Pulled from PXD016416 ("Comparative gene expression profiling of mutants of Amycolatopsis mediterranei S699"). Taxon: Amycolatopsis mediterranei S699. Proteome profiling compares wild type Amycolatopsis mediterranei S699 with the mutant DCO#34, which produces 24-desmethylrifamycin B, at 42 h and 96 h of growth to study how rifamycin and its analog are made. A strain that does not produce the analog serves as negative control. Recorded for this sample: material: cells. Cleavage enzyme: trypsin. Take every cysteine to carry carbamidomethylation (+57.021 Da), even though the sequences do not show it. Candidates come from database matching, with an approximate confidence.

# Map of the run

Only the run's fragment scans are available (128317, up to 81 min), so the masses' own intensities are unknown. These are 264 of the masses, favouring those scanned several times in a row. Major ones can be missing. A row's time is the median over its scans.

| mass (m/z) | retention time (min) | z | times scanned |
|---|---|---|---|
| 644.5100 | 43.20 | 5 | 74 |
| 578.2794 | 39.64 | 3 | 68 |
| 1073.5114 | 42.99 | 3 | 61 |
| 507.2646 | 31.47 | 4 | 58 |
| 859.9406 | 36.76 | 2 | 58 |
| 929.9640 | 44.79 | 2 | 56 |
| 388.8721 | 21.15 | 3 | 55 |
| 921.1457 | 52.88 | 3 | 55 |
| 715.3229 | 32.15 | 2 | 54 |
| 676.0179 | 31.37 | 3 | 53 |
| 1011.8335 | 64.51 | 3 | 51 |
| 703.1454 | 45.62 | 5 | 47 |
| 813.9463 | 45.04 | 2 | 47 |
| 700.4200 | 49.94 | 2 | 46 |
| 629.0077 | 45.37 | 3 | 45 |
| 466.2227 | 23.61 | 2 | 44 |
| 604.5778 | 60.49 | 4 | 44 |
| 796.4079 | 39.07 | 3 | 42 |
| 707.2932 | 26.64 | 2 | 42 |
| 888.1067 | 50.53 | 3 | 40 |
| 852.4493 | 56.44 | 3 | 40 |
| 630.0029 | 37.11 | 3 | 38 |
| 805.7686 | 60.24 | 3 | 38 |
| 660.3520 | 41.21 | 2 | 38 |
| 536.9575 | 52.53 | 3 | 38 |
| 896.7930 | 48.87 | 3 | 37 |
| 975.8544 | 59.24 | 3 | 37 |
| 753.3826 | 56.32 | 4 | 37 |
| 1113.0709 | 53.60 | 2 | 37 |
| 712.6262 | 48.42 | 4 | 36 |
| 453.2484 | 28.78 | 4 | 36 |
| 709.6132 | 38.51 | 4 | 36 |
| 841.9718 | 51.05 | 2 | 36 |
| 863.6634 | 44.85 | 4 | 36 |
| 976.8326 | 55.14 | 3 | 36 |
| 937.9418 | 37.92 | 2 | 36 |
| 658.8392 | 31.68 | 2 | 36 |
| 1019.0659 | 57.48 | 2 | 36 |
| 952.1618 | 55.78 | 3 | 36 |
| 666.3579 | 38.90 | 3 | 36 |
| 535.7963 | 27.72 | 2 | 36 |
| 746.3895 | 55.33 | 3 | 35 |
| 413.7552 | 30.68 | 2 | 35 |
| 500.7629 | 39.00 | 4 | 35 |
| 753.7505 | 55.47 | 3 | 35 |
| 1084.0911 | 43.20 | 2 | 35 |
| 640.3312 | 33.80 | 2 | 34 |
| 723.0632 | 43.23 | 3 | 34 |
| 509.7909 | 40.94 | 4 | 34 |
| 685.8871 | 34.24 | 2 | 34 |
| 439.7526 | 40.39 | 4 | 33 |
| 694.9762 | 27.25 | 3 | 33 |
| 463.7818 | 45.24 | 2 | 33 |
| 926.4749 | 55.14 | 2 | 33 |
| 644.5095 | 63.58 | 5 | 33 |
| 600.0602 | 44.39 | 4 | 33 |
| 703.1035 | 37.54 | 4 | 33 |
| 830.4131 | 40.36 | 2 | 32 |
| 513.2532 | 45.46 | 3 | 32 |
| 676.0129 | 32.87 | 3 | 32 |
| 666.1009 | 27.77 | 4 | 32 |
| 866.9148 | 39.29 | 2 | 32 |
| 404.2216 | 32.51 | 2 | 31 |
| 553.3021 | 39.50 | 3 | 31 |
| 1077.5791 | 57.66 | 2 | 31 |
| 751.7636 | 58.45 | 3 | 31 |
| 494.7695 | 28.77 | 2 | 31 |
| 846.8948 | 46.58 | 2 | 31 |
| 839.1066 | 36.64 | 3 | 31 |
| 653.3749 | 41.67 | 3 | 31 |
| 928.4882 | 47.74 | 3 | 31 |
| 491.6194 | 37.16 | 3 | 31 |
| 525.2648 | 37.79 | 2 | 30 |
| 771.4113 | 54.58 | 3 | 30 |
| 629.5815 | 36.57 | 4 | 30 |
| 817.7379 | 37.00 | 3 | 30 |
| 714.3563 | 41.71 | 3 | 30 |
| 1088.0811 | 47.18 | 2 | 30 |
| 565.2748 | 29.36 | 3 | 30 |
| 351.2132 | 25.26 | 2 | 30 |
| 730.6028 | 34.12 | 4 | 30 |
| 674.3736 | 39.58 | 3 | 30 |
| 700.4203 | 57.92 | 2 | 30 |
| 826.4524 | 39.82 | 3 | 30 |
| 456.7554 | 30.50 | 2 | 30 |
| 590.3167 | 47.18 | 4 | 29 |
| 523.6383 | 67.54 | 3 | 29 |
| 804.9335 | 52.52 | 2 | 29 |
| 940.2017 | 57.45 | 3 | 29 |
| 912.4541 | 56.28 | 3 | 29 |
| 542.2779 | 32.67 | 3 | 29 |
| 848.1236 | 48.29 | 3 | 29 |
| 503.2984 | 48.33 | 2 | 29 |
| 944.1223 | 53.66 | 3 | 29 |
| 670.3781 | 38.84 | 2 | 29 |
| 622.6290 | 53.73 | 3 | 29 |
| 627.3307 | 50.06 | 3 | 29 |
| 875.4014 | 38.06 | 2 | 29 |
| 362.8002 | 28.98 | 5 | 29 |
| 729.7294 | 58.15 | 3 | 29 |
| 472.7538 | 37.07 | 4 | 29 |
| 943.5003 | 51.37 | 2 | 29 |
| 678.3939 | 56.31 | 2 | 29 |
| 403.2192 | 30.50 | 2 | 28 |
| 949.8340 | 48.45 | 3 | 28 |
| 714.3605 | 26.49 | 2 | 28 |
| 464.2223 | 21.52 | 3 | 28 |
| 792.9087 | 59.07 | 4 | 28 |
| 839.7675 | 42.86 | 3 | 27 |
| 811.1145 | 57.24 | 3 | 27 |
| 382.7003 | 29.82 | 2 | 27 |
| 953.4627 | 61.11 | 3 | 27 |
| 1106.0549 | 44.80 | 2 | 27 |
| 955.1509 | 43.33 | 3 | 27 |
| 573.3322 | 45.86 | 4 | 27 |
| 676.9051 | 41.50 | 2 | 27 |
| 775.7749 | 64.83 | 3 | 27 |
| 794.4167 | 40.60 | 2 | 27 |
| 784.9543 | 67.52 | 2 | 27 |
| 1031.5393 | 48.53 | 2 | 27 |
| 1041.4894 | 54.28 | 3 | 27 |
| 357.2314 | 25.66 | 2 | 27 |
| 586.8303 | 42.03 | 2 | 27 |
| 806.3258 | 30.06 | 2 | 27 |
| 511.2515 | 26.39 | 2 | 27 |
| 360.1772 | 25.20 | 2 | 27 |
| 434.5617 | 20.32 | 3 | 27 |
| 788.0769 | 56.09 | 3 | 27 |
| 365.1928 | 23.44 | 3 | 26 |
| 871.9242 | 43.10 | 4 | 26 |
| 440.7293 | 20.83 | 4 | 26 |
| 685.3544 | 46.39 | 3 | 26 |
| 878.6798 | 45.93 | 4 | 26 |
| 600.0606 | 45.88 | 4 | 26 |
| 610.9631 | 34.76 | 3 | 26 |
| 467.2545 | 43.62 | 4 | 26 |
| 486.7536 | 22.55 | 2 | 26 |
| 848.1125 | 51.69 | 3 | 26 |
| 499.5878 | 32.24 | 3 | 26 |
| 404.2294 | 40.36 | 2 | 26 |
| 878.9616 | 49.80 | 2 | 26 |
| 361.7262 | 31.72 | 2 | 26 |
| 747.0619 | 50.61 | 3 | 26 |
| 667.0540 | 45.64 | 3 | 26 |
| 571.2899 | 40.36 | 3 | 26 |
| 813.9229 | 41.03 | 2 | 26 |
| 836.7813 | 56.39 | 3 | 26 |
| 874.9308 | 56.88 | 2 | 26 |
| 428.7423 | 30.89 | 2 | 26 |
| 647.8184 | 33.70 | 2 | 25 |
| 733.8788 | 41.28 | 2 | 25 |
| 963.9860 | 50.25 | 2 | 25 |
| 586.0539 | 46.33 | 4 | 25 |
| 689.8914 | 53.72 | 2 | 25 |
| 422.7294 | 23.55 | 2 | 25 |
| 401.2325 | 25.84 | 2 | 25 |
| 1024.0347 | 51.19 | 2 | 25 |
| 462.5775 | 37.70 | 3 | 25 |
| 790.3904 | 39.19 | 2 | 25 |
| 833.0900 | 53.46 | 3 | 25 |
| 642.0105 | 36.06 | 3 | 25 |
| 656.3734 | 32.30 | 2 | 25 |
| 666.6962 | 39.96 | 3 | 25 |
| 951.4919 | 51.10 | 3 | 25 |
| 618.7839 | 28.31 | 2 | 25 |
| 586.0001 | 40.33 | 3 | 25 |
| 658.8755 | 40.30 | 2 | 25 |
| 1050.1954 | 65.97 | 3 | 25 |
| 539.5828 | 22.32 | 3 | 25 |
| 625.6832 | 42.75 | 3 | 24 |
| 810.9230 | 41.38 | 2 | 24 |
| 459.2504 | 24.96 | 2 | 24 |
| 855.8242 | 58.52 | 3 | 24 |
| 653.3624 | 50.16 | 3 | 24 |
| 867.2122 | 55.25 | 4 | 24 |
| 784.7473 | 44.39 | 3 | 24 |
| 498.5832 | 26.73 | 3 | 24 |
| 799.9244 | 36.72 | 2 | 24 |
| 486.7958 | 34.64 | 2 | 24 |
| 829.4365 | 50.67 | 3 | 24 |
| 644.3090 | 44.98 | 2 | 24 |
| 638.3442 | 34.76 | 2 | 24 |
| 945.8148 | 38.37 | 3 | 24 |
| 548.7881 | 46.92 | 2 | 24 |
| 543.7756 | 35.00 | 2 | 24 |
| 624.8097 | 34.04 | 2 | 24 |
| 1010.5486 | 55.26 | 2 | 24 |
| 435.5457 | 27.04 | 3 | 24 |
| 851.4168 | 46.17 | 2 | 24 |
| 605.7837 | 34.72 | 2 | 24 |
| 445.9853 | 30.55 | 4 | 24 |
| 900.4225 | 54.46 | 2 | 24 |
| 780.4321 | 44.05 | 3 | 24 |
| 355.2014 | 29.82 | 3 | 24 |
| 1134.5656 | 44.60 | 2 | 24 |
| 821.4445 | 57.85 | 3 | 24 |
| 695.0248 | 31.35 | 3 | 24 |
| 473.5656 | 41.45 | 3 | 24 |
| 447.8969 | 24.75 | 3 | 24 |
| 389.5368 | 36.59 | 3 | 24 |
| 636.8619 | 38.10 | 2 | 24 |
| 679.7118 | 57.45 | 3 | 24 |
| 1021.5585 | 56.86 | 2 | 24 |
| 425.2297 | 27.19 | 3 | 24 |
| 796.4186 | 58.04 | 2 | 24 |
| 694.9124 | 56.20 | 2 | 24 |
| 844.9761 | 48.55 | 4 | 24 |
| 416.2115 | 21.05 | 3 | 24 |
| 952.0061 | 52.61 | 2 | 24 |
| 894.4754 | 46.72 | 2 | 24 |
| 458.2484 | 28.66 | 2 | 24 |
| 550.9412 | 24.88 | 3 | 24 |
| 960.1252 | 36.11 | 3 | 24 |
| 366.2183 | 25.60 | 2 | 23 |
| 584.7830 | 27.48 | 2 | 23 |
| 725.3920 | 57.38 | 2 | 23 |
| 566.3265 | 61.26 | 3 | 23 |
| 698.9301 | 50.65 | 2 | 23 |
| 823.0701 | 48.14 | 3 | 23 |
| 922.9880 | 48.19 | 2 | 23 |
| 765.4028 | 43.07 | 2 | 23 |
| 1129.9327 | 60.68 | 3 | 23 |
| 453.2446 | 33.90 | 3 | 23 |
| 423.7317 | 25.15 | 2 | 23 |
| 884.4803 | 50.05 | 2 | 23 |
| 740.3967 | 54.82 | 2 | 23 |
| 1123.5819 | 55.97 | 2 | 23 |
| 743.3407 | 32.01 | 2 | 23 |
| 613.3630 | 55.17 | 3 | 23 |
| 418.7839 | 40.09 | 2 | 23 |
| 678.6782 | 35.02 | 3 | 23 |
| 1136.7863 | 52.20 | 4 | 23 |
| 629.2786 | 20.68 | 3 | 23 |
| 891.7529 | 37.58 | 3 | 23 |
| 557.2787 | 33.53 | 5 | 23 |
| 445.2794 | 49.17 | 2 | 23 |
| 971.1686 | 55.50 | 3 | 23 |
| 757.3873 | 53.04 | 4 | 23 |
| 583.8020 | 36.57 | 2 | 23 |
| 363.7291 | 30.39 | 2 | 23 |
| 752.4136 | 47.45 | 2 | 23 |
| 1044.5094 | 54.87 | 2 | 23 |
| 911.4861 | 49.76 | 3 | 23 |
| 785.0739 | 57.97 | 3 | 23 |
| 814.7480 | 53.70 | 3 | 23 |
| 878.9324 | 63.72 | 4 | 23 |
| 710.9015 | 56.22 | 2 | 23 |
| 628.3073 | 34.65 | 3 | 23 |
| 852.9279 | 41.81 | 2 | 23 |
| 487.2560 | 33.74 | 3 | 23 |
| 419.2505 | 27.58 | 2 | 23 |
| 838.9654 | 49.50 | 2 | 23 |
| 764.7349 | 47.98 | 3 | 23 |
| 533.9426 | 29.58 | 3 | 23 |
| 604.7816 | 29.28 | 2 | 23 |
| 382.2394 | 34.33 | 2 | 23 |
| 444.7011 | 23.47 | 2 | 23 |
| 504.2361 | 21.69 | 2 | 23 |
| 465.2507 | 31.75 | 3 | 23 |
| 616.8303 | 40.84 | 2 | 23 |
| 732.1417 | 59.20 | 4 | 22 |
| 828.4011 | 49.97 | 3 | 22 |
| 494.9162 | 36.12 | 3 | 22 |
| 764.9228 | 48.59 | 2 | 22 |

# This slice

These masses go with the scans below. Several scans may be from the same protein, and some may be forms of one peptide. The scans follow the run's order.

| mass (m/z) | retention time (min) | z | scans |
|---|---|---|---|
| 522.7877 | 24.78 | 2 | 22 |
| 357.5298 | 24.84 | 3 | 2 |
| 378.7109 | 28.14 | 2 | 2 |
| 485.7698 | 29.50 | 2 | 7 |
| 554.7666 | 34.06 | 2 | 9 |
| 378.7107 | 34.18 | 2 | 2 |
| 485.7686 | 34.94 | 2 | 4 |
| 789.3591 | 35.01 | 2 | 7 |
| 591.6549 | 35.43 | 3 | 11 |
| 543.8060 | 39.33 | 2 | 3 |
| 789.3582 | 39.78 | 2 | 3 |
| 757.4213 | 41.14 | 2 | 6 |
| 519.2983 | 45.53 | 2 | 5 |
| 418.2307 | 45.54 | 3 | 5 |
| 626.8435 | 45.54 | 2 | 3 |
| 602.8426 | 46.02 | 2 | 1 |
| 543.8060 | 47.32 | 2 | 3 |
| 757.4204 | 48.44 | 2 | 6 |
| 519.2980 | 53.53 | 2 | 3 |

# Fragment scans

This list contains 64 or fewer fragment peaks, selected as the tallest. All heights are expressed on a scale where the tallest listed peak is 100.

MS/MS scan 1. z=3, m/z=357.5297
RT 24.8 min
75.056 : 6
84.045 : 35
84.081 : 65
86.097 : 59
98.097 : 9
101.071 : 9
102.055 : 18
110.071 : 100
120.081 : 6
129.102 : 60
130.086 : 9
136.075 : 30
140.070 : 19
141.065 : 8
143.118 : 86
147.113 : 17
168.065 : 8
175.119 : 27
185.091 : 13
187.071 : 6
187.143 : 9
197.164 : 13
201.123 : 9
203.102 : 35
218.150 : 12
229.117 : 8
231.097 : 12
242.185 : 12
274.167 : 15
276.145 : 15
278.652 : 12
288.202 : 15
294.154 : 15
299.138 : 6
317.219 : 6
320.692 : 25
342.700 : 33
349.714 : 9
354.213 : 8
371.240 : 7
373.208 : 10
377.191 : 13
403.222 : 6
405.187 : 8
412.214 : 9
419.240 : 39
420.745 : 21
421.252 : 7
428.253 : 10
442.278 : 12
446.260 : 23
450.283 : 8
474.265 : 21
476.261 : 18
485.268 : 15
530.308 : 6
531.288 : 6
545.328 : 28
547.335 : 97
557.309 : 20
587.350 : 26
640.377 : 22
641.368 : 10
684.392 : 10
Assignment: TEGVHPFRK
ID confidence: 0.99
Peak assignments: 147.11 is y1 | 450.28 is y3 | 547.34 is y4 | 274.17 is y4++ | 684.39 is y5 | 342.70 is y5++ | 420.75 is y7++ | 485.27 is y8++ | 231.10 is b2 | 129.10 is y1-H2O | 130.09 is y1-NH3 | 530.31 is y4-NH3 | 476.26 is y8-H2O++ | 203.10 is a2 | 294.15 is internal GVH | 84.05 is immonium E-H2O | 84.08 is immonium K-NH3 | 102.06 is immonium E | 110.07 is immonium H | 120.08 is immonium F

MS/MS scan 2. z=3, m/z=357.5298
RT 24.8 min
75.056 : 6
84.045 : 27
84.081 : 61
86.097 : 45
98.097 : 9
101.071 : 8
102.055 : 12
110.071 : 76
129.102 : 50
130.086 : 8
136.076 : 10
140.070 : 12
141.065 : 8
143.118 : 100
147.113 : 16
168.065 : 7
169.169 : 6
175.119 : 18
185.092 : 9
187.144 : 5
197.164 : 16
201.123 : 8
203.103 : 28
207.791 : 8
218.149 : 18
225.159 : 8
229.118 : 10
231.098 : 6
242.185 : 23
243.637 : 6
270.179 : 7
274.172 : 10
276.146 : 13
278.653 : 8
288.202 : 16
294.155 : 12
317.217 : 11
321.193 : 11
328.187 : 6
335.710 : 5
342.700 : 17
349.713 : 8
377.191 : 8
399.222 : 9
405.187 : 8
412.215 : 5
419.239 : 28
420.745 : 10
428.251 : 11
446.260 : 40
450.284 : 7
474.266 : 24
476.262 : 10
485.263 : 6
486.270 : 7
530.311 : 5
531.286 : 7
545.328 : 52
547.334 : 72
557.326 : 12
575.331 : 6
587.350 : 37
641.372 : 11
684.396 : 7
Same precursor as scan 1 and at about the same time. Shared peaks include scan 1's y1, y3, y4, y4++, y5, y5++, y7++ and y8++.
Assignment: TEGVHPFRK
ID confidence: 0.99
Peak assignments: 147.11 is y1 | 450.28 is y3 | 547.33 is y4 | 274.17 is y4++ | 684.40 is y5 | 342.70 is y5++ | 420.75 is y7++ | 485.26 is y8++ | 231.10 is b2 | 129.10 is y1-H2O | 130.09 is y1-NH3 | 530.31 is y4-NH3 | 476.26 is y8-H2O++ | 203.10 is a2 | 294.16 is internal GVH | 84.05 is immonium E-H2O | 84.08 is immonium K-NH3 | 102.06 is immonium E | 110.07 is immonium H

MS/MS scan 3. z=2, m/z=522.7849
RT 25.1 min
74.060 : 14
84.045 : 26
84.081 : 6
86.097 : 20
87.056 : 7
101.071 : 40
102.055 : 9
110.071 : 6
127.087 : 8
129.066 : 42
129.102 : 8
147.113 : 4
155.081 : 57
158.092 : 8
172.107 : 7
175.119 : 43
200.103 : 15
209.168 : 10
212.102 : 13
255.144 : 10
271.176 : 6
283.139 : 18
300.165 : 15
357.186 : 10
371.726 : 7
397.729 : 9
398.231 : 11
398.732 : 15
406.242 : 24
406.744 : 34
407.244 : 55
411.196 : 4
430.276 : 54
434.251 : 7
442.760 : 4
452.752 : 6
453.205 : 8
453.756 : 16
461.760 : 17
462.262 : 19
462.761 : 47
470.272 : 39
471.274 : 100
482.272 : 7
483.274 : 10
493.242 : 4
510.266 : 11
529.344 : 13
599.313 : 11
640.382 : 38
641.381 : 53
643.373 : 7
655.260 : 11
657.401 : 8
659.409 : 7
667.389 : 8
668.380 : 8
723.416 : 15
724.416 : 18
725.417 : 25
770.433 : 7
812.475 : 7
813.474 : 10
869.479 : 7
Assignment: unidentified

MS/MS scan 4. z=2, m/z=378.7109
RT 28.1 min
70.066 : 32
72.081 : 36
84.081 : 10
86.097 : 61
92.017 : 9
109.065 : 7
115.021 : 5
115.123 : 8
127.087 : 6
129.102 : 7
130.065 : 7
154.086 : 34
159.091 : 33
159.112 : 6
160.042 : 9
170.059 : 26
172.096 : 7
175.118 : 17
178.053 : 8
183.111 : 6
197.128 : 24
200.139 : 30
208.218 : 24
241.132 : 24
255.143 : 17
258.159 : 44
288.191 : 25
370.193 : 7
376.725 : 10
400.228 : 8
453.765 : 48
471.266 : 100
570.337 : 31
Assignment: WVAGAPR
ID confidence: 0.98
Peak assignments: 175.12 is y1 | 400.23 is y4 | 471.27 is y5 | 570.34 is y6 | 255.14 is y2-NH3 | 258.16 is a2 | 370.19 is p-NH3++ | 70.07 is immonium P | 72.08 is immonium V | 159.09 is immonium W

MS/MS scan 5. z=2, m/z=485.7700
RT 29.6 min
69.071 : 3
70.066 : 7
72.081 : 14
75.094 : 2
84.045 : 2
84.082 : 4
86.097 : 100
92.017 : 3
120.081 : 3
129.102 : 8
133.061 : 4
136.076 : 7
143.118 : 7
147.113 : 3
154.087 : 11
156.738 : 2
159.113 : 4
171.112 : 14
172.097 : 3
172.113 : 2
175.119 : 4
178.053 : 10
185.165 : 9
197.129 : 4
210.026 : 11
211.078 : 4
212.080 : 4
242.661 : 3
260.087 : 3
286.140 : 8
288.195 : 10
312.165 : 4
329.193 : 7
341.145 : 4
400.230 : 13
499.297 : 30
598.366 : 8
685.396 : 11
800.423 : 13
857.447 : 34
Assignment: IGDSVVAGPR
ID confidence: 0.99
Peak assignments: 175.12 is y1 | 329.19 is y3 | 400.23 is y4 | 499.30 is y5 | 598.37 is y6 | 685.40 is y7 | 800.42 is y8 | 857.45 is y9 | 171.11 is b2 | 286.14 is b3 | 312.17 is y3-NH3 | 143.12 is a2 | 260.09 is internal GDS | 70.07 is immonium P | 72.08 is immonium V | 86.10 is immonium L/I

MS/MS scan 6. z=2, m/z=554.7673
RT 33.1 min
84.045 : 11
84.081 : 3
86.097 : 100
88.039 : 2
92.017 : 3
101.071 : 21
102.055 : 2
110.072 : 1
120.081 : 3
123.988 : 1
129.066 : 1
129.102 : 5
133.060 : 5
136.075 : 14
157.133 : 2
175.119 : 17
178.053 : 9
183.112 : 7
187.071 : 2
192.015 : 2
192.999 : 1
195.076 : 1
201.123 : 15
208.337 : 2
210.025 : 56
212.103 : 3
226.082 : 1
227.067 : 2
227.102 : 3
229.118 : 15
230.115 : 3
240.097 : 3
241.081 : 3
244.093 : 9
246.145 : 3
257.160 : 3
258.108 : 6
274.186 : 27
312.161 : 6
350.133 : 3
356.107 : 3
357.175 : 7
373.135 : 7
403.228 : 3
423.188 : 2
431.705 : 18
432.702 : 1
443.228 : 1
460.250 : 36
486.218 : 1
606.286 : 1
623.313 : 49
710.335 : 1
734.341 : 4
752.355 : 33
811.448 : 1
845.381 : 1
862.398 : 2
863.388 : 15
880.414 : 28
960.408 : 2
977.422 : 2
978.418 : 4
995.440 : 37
Assignment: IDQEYGEVR
ID confidence: 0.99
Peak assignments: 175.12 is y1 | 274.19 is y2 | 403.23 is y3 | 460.25 is y4 | 623.31 is y5 | 312.16 is y5++ | 752.36 is y6 | 880.41 is y7 | 995.44 is y8 | 229.12 is b2 | 357.18 is b3 | 486.22 is b4 | 257.16 is y2-NH3 | 443.23 is y4-NH3 | 606.29 is y5-NH3 | 734.34 is y6-H2O | 862.40 is y7-H2O | 863.39 is y7-NH3 | 431.71 is y7-H2O++ | 977.42 is y8-H2O | 978.42 is y8-NH3 | 201.12 is a2 | 187.07 is internal GE | 230.12 is internal QE-CO | 240.10 is internal QE-H2O | 244.09 is internal DQ | 258.11 is internal QE | 350.13 is internal EYG | 373.14 is internal DQE | 84.05 is immonium E-H2O | 86.10 is immonium L/I | 88.04 is immonium D | 101.07 is immonium Q | 102.06 is immonium E | 136.08 is immonium Y

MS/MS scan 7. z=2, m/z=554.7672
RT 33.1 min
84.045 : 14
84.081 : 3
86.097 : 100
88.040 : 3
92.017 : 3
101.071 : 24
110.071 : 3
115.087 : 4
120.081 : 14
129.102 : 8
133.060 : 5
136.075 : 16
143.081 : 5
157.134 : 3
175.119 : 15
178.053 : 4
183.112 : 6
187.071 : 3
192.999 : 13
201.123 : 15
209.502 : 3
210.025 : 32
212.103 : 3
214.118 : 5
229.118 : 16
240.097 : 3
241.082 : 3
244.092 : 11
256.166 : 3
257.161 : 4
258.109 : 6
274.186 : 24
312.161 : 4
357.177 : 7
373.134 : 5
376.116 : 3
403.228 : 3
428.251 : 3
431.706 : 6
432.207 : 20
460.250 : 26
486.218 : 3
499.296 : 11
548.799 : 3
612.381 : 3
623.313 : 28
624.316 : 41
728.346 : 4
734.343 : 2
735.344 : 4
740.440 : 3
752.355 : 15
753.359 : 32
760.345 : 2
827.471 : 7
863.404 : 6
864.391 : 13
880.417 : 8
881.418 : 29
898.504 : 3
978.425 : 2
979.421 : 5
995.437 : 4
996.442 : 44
Same precursor as scan 6 and at about the same time. Shared peaks include that scan's y2, y3, y4, y5, y5++, y6, y7 and y8.
Assignment: IDQEYGEVR
ID confidence: 0.99
Peak assignments: 175.12 is y1 | 274.19 is y2 | 403.23 is y3 | 460.25 is y4 | 623.31 is y5 | 312.16 is y5++ | 752.36 is y6 | 880.42 is y7 | 995.44 is y8 | 229.12 is b2 | 357.18 is b3 | 486.22 is b4 | 257.16 is y2-NH3 | 734.34 is y6-H2O | 431.71 is y7-H2O++ | 201.12 is a2 | 187.07 is internal GE | 240.10 is internal QE-H2O | 244.09 is internal DQ | 258.11 is internal QE | 373.13 is internal DQE | 84.05 is immonium E-H2O | 86.10 is immonium L/I | 88.04 is immonium D | 101.07 is immonium Q | 136.08 is immonium Y

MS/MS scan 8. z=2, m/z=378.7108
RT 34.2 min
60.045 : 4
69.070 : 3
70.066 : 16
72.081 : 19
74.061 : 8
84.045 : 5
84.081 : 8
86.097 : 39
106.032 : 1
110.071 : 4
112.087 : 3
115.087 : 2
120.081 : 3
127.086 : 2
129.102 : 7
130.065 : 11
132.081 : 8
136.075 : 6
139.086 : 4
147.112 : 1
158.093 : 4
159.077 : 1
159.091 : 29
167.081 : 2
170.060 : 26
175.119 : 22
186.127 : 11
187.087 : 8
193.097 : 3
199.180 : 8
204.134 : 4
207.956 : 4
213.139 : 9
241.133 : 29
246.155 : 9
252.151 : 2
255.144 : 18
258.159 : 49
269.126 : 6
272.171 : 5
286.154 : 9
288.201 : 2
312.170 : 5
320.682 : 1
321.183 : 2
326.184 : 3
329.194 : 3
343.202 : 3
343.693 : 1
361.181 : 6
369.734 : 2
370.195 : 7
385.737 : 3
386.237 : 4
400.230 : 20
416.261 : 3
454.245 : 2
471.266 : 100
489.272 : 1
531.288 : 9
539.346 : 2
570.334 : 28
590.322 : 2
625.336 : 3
Same precursor as scan 4, but 6 min later. Shared peaks include scan 4's y1, y4, y5 and y6.
Assignment: WVAGAPR
ID confidence: 0.99
Peak assignments: 175.12 is y1 | 272.17 is y2 | 400.23 is y4 | 471.27 is y5 | 570.33 is y6 | 286.15 is b2 | 158.09 is y1-NH3 | 255.14 is y2-NH3 | 326.18 is y3-NH3 | 454.25 is y5-NH3 | 258.16 is a2 | 329.19 is a3 | 370.20 is p-NH3++ | 70.07 is immonium P | 72.08 is immonium V | 112.09 is immonium R-NH3 | 159.09 is immonium W

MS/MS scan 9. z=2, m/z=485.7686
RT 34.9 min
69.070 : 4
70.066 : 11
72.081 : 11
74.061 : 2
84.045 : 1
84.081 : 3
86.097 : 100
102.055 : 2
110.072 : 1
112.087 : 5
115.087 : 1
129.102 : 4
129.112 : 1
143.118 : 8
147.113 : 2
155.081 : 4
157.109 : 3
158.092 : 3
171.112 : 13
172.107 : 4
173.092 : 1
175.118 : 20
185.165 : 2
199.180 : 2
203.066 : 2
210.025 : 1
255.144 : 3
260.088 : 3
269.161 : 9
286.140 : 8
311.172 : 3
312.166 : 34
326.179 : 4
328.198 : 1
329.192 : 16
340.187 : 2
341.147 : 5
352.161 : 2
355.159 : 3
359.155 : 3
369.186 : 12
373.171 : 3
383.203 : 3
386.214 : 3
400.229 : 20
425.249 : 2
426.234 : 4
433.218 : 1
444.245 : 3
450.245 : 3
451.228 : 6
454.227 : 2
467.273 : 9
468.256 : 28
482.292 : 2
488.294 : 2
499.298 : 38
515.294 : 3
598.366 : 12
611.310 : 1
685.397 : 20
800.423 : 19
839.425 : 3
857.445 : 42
The same precursor as scan 5, but 5 min later. Recurring here: scan 5's y1, y3, y4, y5, y6, y7, y8 and y9.
Assignment: IGDSVVAGPR
ID confidence: 0.99
Peak assignments: 175.12 is y1 | 329.19 is y3 | 400.23 is y4 | 499.30 is y5 | 598.37 is y6 | 685.40 is y7 | 800.42 is y8 | 857.45 is y9 | 171.11 is b2 | 286.14 is b3 | 373.17 is b4 | 157.11 is y1-H2O | 158.09 is y1-NH3 | 255.14 is y2-NH3 | 312.17 is y3-NH3 | 383.20 is y4-NH3 | 355.16 is b4-H2O | 454.23 is b5-H2O | 143.12 is a2 | 155.08 is internal GP | 203.07 is internal DS | 260.09 is internal GDS | 359.16 is internal GDSV | 70.07 is immonium P | 72.08 is immonium V | 86.10 is immonium L/I | 112.09 is immonium R-NH3 | 129.11 is immonium R

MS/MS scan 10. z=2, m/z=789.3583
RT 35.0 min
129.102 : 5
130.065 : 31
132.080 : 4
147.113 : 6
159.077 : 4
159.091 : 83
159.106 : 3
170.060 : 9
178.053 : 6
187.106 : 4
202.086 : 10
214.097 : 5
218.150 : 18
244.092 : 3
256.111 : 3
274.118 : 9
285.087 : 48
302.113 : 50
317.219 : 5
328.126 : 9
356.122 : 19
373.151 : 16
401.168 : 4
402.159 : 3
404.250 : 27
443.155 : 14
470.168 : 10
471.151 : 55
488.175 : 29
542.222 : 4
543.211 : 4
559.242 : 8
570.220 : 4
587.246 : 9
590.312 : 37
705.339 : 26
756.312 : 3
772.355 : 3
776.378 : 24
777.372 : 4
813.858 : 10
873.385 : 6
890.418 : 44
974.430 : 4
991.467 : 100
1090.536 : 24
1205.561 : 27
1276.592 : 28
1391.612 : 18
Assignment: WDADVTNADGESVAK
ID confidence: 0.99
Peak assignments: 147.11 is y1 | 218.15 is y2 | 317.22 is y3 | 404.25 is y4 | 590.31 is y6 | 705.34 is y7 | 776.38 is y8 | 890.42 is y9 | 991.47 is y10 | 1090.54 is y11 | 1205.56 is y12 | 1276.59 is y13 | 1391.61 is y14 | 302.11 is b2 | 373.15 is b3 | 488.18 is b4 | 587.25 is b5 | 129.10 is y1-H2O | 974.43 is y10-NH3 | 470.17 is b4-H2O | 274.12 is a2 | 187.11 is internal SV | 244.09 is internal ADG | 401.17 is internal DADV | 402.16 is internal TNAD | 159.09 is immonium W

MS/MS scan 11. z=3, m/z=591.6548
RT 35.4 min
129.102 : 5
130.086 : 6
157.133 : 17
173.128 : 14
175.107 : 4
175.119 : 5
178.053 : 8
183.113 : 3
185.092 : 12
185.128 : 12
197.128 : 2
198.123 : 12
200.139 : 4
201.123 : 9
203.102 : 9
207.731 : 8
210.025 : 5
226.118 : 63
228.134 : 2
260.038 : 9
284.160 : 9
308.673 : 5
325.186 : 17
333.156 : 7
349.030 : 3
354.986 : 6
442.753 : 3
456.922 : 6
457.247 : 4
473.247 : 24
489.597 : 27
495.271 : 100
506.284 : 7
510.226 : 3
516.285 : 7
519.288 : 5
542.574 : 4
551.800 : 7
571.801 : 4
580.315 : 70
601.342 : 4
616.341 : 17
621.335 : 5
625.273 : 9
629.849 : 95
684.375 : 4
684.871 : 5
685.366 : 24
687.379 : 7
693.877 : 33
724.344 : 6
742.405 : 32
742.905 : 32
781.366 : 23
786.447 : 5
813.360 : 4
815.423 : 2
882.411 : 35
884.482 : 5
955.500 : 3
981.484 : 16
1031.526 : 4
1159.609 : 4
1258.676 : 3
Assignment: unknown

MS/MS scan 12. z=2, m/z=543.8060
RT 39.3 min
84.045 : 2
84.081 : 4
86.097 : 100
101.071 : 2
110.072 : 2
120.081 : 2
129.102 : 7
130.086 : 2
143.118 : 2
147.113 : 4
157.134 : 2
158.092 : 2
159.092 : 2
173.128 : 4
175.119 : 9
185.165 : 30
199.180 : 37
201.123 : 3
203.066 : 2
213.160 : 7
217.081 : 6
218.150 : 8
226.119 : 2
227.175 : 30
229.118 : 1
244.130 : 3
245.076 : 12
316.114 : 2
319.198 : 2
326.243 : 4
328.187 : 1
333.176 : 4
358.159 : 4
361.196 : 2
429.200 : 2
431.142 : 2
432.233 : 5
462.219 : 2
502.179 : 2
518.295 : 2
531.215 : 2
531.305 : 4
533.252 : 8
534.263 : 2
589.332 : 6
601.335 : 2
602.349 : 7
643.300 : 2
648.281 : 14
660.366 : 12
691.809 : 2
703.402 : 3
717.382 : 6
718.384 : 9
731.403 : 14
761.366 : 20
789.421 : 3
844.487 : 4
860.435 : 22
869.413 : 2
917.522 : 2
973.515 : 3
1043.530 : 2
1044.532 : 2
Assignment: LLVLDAEDAK
ID confidence: 0.99
Peak assignments: 147.11 is y1 | 218.15 is y2 | 333.18 is y3 | 462.22 is y4 | 533.25 is y5 | 648.28 is y6 | 761.37 is y7 | 860.44 is y8 | 973.52 is y9 | 227.18 is b2 | 326.24 is b3 | 129.10 is y1-H2O | 130.09 is y1-NH3 | 201.12 is y2-NH3 | 199.18 is a2 | 185.17 is internal LV-CO | 213.16 is internal LV | 229.12 is internal LD | 316.11 is internal DAE | 328.19 is internal VLD | 431.14 is internal DAED | 84.05 is immonium E-H2O | 84.08 is immonium K-NH3 | 86.10 is immonium L/I
Likely interfering peptide: DELAAALTER, charge 2, m/z 544.78; its peaks: 175.12 is y1 | 245.08 is b2 | 358.16 is b3 | 429.20 is b4 | 518.30 is y4 | 589.33 is y5 | 660.37 is y6 | 731.40 is y7 | 844.49 is y8

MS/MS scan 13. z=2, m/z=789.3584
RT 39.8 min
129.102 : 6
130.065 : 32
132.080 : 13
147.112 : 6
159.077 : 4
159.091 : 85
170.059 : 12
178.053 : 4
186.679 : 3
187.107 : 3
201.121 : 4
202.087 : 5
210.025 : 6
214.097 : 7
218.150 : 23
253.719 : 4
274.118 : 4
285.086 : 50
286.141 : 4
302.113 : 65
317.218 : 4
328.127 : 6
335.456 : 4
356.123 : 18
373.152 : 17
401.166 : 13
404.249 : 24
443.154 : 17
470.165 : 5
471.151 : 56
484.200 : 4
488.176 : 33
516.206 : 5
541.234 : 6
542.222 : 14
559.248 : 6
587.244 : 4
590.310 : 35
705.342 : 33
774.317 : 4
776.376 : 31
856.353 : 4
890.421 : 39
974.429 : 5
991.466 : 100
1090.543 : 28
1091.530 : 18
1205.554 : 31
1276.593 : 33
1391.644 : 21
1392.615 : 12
The same precursor as scan 10, but 5 min later. Shared peaks include that scan's y6, y7, y8, y9, y10, y11, y12 and y13.
Assignment: WDADVTNADGESVAK
ID confidence: 0.99
Peak assignments: 147.11 is y1 | 218.15 is y2 | 317.22 is y3 | 404.25 is y4 | 590.31 is y6 | 705.34 is y7 | 776.38 is y8 | 890.42 is y9 | 991.47 is y10 | 1090.54 is y11 | 1205.55 is y12 | 1276.59 is y13 | 302.11 is b2 | 373.15 is b3 | 488.18 is b4 | 587.24 is b5 | 129.10 is y1-H2O | 201.12 is y2-NH3 | 974.43 is y10-NH3 | 470.17 is b4-H2O | 856.35 is b8-NH3 | 274.12 is a2 | 559.25 is a5 | 187.11 is internal SV | 286.14 is internal ADV | 401.17 is internal DADV | 159.09 is immonium W

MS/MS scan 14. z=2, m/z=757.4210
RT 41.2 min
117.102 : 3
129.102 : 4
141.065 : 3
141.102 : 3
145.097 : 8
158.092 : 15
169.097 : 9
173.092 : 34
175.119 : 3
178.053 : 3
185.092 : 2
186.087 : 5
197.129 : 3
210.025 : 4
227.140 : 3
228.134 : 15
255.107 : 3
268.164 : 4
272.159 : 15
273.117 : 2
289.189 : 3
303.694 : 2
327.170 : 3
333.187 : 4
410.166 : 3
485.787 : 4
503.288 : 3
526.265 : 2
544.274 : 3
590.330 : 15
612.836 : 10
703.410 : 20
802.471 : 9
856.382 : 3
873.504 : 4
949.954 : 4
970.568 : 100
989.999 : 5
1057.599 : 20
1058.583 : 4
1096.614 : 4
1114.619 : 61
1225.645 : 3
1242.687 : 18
Assignment: TAVQGSPAVLSAVTGR
ID confidence: 0.99
Peak assignments: 175.12 is y1 | 333.19 is y3 | 503.29 is y5 | 590.33 is y6 | 703.41 is y7 | 802.47 is y8 | 873.50 is y9 | 970.57 is y10 | 485.79 is y10++ | 1057.60 is y11 | 1114.62 is y12 | 1242.69 is y13 | 173.09 is b2 | 272.16 is b3 | 544.27 is b6 | 158.09 is y1-NH3 | 1096.61 is y12-H2O | 1225.65 is y13-NH3 | 612.84 is y13-H2O++ | 526.27 is b6-H2O | 145.10 is a2 | 141.10 is internal PA-CO | 169.10 is internal PA | 185.09 is internal SP | 186.09 is internal QG | 228.13 is internal VQ | 255.11 is internal QGS-H2O | 268.16 is internal PAV | 273.12 is internal QGS

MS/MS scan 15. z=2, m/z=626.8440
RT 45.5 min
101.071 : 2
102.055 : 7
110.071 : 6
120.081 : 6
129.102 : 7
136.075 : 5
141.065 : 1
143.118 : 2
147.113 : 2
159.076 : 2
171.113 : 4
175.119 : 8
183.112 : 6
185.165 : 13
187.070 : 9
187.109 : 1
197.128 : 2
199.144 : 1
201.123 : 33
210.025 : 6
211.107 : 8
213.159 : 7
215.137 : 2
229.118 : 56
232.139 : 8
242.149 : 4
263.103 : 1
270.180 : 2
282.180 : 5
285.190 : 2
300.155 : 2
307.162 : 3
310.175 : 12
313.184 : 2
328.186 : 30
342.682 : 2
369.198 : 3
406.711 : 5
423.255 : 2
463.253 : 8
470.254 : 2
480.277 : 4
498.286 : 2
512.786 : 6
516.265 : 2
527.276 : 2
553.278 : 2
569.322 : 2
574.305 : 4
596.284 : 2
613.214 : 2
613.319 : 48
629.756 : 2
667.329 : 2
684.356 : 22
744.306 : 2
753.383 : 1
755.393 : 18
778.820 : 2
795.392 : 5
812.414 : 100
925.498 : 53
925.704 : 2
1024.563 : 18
Assignment: EVVLGAAPFHGR
ID confidence: 0.99
Peak assignments: 175.12 is y1 | 232.14 is y2 | 369.20 is y3 | 516.27 is y4 | 613.32 is y5 | 684.36 is y6 | 342.68 is y6++ | 755.39 is y7 | 812.41 is y8 | 406.71 is y8++ | 925.50 is y9 | 463.25 is y9++ | 1024.56 is y10 | 512.79 is y10++ | 229.12 is b2 | 328.19 is b3 | 498.29 is b5 | 569.32 is b6 | 667.33 is y6-NH3 | 795.39 is y8-NH3 | 211.11 is b2-H2O | 310.18 is b3-H2O | 423.26 is b4-H2O | 480.28 is b5-H2O | 102.06 is a1 | 201.12 is a2 | 143.12 is internal LG-CO | 171.11 is internal LG | 185.17 is internal VL-CO | 199.14 is internal VV | 213.16 is internal VL | 242.15 is internal LGA | 270.18 is internal VLG | 313.18 is internal LGAA | 110.07 is immonium H | 120.08 is immonium F

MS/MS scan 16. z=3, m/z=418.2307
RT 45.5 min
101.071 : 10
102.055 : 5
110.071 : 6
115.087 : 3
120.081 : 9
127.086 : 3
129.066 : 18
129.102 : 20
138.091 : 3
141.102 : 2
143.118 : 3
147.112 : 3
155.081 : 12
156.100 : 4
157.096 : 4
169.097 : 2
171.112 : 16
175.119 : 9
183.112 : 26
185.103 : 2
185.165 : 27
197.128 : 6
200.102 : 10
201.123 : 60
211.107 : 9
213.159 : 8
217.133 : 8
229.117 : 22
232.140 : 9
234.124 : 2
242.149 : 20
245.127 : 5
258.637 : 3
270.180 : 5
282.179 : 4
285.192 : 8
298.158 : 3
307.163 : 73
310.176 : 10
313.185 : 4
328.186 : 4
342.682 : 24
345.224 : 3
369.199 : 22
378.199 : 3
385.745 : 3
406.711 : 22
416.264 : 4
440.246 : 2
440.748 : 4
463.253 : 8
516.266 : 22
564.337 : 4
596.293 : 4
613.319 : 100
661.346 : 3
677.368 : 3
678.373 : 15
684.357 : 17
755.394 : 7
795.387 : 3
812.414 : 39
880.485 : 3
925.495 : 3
Same neutral mass as scan 15, in a different charge state and at about the same time. Recurring here: scan 15's y5, y6, y6++, y7, y8, y8++, y9 and y9++.
Assignment: EVVLGAAPFHGR
ID confidence: 0.99
Peak assignments: 175.12 is y1 | 232.14 is y2 | 369.20 is y3 | 185.10 is y3++ | 516.27 is y4 | 258.64 is y4++ | 613.32 is y5 | 307.16 is y5++ | 684.36 is y6 | 342.68 is y6++ | 755.39 is y7 | 378.20 is y7++ | 812.41 is y8 | 406.71 is y8++ | 925.50 is y9 | 463.25 is y9++ | 229.12 is b2 | 328.19 is b3 | 596.29 is y5-NH3 | 795.39 is y8-NH3 | 211.11 is b2-H2O | 310.18 is b3-H2O | 102.06 is a1 | 201.12 is a2 | 101.07 is internal GA-CO | 129.07 is internal GA | 141.10 is internal AP-CO | 143.12 is internal LG-CO | 169.10 is internal AP | 171.11 is internal LG | 185.17 is internal VL-CO | 200.10 is internal GAA | 213.16 is internal VL | 217.13 is internal PF-CO | 242.15 is internal LGA | 245.13 is internal PF | 270.18 is internal VLG | 313.19 is internal LGAA | 110.07 is immonium H | 120.08 is immonium F

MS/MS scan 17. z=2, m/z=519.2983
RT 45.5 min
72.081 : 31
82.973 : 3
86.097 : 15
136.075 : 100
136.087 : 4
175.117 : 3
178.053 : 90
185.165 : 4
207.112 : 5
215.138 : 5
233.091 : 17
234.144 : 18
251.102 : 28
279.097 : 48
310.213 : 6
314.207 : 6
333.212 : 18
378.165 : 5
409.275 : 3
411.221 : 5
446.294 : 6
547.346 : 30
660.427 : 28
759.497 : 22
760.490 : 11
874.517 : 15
Assignment: YDVLTLVSK
ID confidence: 0.99
Peak assignments: 234.14 is y2 | 333.21 is y3 | 446.29 is y4 | 547.35 is y5 | 660.43 is y6 | 759.50 is y7 | 874.52 is y8 | 279.10 is b2 | 378.17 is b3 | 215.14 is y4-NH3++ | 251.10 is a2 | 314.21 is internal VLT | 72.08 is immonium V | 86.10 is immonium L/I | 136.08 is immonium Y

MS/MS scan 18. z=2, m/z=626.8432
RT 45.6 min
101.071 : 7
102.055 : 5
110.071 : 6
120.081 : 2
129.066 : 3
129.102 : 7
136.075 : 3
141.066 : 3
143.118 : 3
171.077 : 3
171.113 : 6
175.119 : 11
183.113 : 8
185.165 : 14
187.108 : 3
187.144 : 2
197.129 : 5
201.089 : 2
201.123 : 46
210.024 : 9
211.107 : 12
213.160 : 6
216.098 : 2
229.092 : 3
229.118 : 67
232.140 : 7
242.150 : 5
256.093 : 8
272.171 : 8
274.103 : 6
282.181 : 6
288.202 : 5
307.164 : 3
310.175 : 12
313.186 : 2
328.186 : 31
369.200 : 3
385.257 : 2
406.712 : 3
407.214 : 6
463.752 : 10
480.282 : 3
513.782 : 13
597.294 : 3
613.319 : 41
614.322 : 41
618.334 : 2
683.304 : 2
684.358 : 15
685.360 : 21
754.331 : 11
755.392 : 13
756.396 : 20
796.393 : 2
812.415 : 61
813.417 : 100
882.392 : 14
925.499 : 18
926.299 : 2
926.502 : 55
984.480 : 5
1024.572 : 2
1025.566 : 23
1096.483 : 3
Same neutral mass as scan 16, at another charge and at about the same time. Shared peaks include that scan's y2, y3, y5, y6, y7, y8, y8++ and y9.
Assignment: EVVLGAAPFHGR
ID confidence: 0.99
Peak assignments: 175.12 is y1 | 232.14 is y2 | 369.20 is y3 | 613.32 is y5 | 684.36 is y6 | 755.39 is y7 | 812.42 is y8 | 406.71 is y8++ | 925.50 is y9 | 1024.57 is y10 | 229.12 is b2 | 328.19 is b3 | 211.11 is b2-H2O | 310.18 is b3-H2O | 480.28 is b5-H2O | 102.06 is a1 | 201.12 is a2 | 618.33 is p-NH3++ | 101.07 is internal GA-CO | 129.07 is internal GA | 143.12 is internal LG-CO | 171.11 is internal LG | 185.17 is internal VL-CO | 213.16 is internal VL | 242.15 is internal LGA | 313.19 is internal LGAA | 110.07 is immonium H | 120.08 is immonium F

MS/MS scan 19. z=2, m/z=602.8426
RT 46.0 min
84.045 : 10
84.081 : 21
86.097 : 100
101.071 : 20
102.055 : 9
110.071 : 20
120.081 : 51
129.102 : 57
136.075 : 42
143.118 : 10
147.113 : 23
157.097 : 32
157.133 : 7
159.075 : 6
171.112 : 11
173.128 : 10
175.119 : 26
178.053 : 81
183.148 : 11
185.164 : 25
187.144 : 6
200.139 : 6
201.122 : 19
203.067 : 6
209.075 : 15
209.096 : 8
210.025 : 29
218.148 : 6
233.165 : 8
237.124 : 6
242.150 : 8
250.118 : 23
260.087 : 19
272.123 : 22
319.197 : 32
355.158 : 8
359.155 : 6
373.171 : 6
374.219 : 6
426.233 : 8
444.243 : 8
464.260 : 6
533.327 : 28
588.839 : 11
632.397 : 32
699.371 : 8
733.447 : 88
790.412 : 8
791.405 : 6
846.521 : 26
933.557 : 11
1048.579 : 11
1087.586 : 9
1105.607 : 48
Assignment: VGDSLTVTLTAK
ID confidence: 0.99
Peak assignments: 147.11 is y1 | 218.15 is y2 | 319.20 is y3 | 533.33 is y5 | 632.40 is y6 | 733.45 is y7 | 846.52 is y8 | 933.56 is y9 | 1048.58 is y10 | 1105.61 is y11 | 157.10 is b2 | 272.12 is b3 | 359.16 is b4 | 200.14 is y2-H2O | 201.12 is y2-NH3 | 1087.59 is y11-H2O | 129.10 is a2 | 203.07 is internal DS | 260.09 is internal GDS | 373.17 is internal GDSL | 84.08 is immonium K-NH3 | 86.10 is immonium L/I

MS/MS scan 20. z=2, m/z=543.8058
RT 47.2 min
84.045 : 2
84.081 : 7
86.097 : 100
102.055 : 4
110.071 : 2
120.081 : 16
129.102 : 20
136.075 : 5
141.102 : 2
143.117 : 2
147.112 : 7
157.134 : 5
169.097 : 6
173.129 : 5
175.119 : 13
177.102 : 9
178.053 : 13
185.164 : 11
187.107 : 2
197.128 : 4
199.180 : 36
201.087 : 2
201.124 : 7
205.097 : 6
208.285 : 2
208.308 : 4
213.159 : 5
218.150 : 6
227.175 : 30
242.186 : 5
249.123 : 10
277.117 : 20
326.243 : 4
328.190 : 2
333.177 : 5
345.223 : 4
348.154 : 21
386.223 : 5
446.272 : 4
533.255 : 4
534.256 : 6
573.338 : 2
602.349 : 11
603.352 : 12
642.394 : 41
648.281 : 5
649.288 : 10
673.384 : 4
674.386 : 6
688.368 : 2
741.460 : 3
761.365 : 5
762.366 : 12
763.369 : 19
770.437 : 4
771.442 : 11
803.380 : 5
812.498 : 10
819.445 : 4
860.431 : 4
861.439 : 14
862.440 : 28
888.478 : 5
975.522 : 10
Same precursor as scan 12, but 8 min later. The peaks in common include that scan's b3, y1, y2, y3, y5, y6, y7 and y8.
Assignment: LLVLDAEDAK
ID confidence: 0.99
Peak assignments: 147.11 is y1 | 218.15 is y2 | 333.18 is y3 | 533.26 is y5 | 648.28 is y6 | 761.37 is y7 | 860.43 is y8 | 227.18 is b2 | 326.24 is b3 | 129.10 is y1-H2O | 201.12 is y2-NH3 | 199.18 is a2 | 84.05 is immonium E-H2O | 84.08 is immonium K-NH3 | 86.10 is immonium L/I | 102.06 is immonium E

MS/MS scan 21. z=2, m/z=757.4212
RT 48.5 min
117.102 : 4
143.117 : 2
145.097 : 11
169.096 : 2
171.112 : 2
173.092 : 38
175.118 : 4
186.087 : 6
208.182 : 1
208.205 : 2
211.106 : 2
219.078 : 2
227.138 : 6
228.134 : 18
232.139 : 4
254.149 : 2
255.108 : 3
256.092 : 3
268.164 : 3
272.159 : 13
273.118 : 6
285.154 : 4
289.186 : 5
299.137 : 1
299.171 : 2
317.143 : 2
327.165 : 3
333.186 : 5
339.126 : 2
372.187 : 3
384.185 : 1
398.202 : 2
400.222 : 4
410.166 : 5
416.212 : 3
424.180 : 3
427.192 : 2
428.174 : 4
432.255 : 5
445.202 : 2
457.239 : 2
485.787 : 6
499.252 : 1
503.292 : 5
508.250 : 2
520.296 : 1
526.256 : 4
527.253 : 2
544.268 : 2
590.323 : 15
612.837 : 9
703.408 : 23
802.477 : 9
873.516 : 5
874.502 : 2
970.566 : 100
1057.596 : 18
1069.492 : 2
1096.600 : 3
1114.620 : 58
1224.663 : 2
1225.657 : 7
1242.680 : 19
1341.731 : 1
The same precursor as scan 14, but 7 min later. Shared peaks include scan 14's y7, y8, y9, y10, y10++, y11, y12 and y13.
Assignment: TAVQGSPAVLSAVTGR
ID confidence: 0.99
Peak assignments: 175.12 is y1 | 232.14 is y2 | 333.19 is y3 | 432.26 is y4 | 503.29 is y5 | 590.32 is y6 | 703.41 is y7 | 802.48 is y8 | 873.52 is y9 | 970.57 is y10 | 485.79 is y10++ | 1057.60 is y11 | 1114.62 is y12 | 1242.68 is y13 | 173.09 is b2 | 272.16 is b3 | 400.22 is b4 | 457.24 is b5 | 544.27 is b6 | 520.30 is y11-H2O++ | 1096.60 is y12-H2O | 1224.66 is y13-H2O | 1225.66 is y13-NH3 | 612.84 is y13-H2O++ | 254.15 is b3-H2O | 526.26 is b6-H2O | 145.10 is a2 | 143.12 is internal AV-CO | 169.10 is internal PA | 171.11 is internal AV | 186.09 is internal QG | 228.13 is internal VQ | 255.11 is internal QGS-H2O | 268.16 is internal PAV | 273.12 is internal QGS | 285.15 is internal VQG | 299.17 is internal AVQ | 372.19 is internal VQGS

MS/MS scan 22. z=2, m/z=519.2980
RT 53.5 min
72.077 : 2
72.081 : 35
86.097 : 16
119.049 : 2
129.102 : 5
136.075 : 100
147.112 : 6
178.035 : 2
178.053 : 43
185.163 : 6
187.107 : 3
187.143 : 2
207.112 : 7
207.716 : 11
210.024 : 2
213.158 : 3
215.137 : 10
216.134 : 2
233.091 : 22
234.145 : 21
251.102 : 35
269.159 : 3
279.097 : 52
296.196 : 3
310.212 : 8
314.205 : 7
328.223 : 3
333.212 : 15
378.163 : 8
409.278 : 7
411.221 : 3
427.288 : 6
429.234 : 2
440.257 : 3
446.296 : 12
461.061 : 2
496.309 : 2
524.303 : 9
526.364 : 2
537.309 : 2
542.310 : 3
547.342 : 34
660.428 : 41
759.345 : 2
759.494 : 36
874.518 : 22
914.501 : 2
Same precursor as scan 17, but 8 min later. Recurring here: that scan's b3, y2, y3, y4, y5, y6, y7 and y8.
Assignment: YDVLTLVSK
ID confidence: 0.99
Peak assignments: 147.11 is y1 | 234.15 is y2 | 333.21 is y3 | 446.30 is y4 | 547.34 is y5 | 660.43 is y6 | 759.49 is y7 | 874.52 is y8 | 279.10 is b2 | 378.16 is b3 | 129.10 is y1-H2O | 216.13 is y2-H2O | 215.14 is y4-NH3++ | 251.10 is a2 | 185.16 is internal VL-CO | 187.11 is internal VS | 213.16 is internal VL | 296.20 is internal VLT-H2O | 310.21 is internal LTL-H2O | 314.21 is internal VLT | 328.22 is internal LTL | 427.29 is internal VLTL | 429.23 is internal DVLT | 72.08 is immonium V | 86.10 is immonium L/I | 136.08 is immonium Y

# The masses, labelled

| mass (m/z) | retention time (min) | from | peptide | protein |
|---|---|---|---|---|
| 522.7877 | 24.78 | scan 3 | unknown | - |
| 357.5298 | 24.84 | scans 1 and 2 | TEGVHPFRK | Bifunctional aldehyde dehydrogenase/enoyl-CoA hydratase (A0A9R0U6Z7) |
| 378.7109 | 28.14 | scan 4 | WVAGAPR | Bifunctional aldehyde dehydrogenase/enoyl-CoA hydratase (A0A9R0U6Z7) |
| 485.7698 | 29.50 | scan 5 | IGDSVVAGPR | Bifunctional aldehyde dehydrogenase/enoyl-CoA hydratase (A0A9R0U6Z7) |
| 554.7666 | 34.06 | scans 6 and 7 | IDQEYGEVR | Bifunctional aldehyde dehydrogenase/enoyl-CoA hydratase (A0A9R0U6Z7) |
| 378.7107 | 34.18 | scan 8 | WVAGAPR | Bifunctional aldehyde dehydrogenase/enoyl-CoA hydratase (A0A9R0U6Z7) |
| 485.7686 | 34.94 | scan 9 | IGDSVVAGPR | Bifunctional aldehyde dehydrogenase/enoyl-CoA hydratase (A0A9R0U6Z7) |
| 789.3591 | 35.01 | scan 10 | WDADVTNADGESVAK | Bifunctional aldehyde dehydrogenase/enoyl-CoA hydratase (A0A9R0U6Z7) |
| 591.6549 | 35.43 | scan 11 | unknown | - |
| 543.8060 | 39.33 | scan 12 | LLVLDAEDAK | Bifunctional aldehyde dehydrogenase/enoyl-CoA hydratase (A0A9R0U6Z7) |
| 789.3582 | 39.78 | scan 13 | WDADVTNADGESVAK | Bifunctional aldehyde dehydrogenase/enoyl-CoA hydratase (A0A9R0U6Z7) |
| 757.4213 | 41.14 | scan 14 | TAVQGSPAVLSAVTGR | Bifunctional aldehyde dehydrogenase/enoyl-CoA hydratase (A0A9R0U6Z7) |
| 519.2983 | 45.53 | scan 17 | YDVLTLVSK | Bifunctional aldehyde dehydrogenase/enoyl-CoA hydratase (A0A9R0U6Z7) |
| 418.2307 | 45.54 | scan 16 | EVVLGAAPFHGR | Bifunctional aldehyde dehydrogenase/enoyl-CoA hydratase (A0A9R0U6Z7) |
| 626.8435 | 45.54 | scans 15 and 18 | EVVLGAAPFHGR | Bifunctional aldehyde dehydrogenase/enoyl-CoA hydratase (A0A9R0U6Z7) |
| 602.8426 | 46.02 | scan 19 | VGDSLTVTLTAK | Bifunctional aldehyde dehydrogenase/enoyl-CoA hydratase (A0A9R0U6Z7) |
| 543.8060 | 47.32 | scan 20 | LLVLDAEDAK | Bifunctional aldehyde dehydrogenase/enoyl-CoA hydratase (A0A9R0U6Z7) |
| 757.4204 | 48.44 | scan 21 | TAVQGSPAVLSAVTGR | Bifunctional aldehyde dehydrogenase/enoyl-CoA hydratase (A0A9R0U6Z7) |
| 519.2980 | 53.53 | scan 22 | YDVLTLVSK | Bifunctional aldehyde dehydrogenase/enoyl-CoA hydratase (A0A9R0U6Z7) |

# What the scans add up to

- Scans 1, 2, 4, 5, 6, 7, 8, 9, 10, 12, 13, 14, 15, 16, 17, 18, 19, 20, 21 and 22: 10 peptides of Bifunctional aldehyde dehydrogenase/enoyl-CoA hydratase (RAM_07940, A0A9R0U6Z7). These scans cover residues 440-461, 500-531, 538-547, 623-634 and 640-672 of its 675 residues.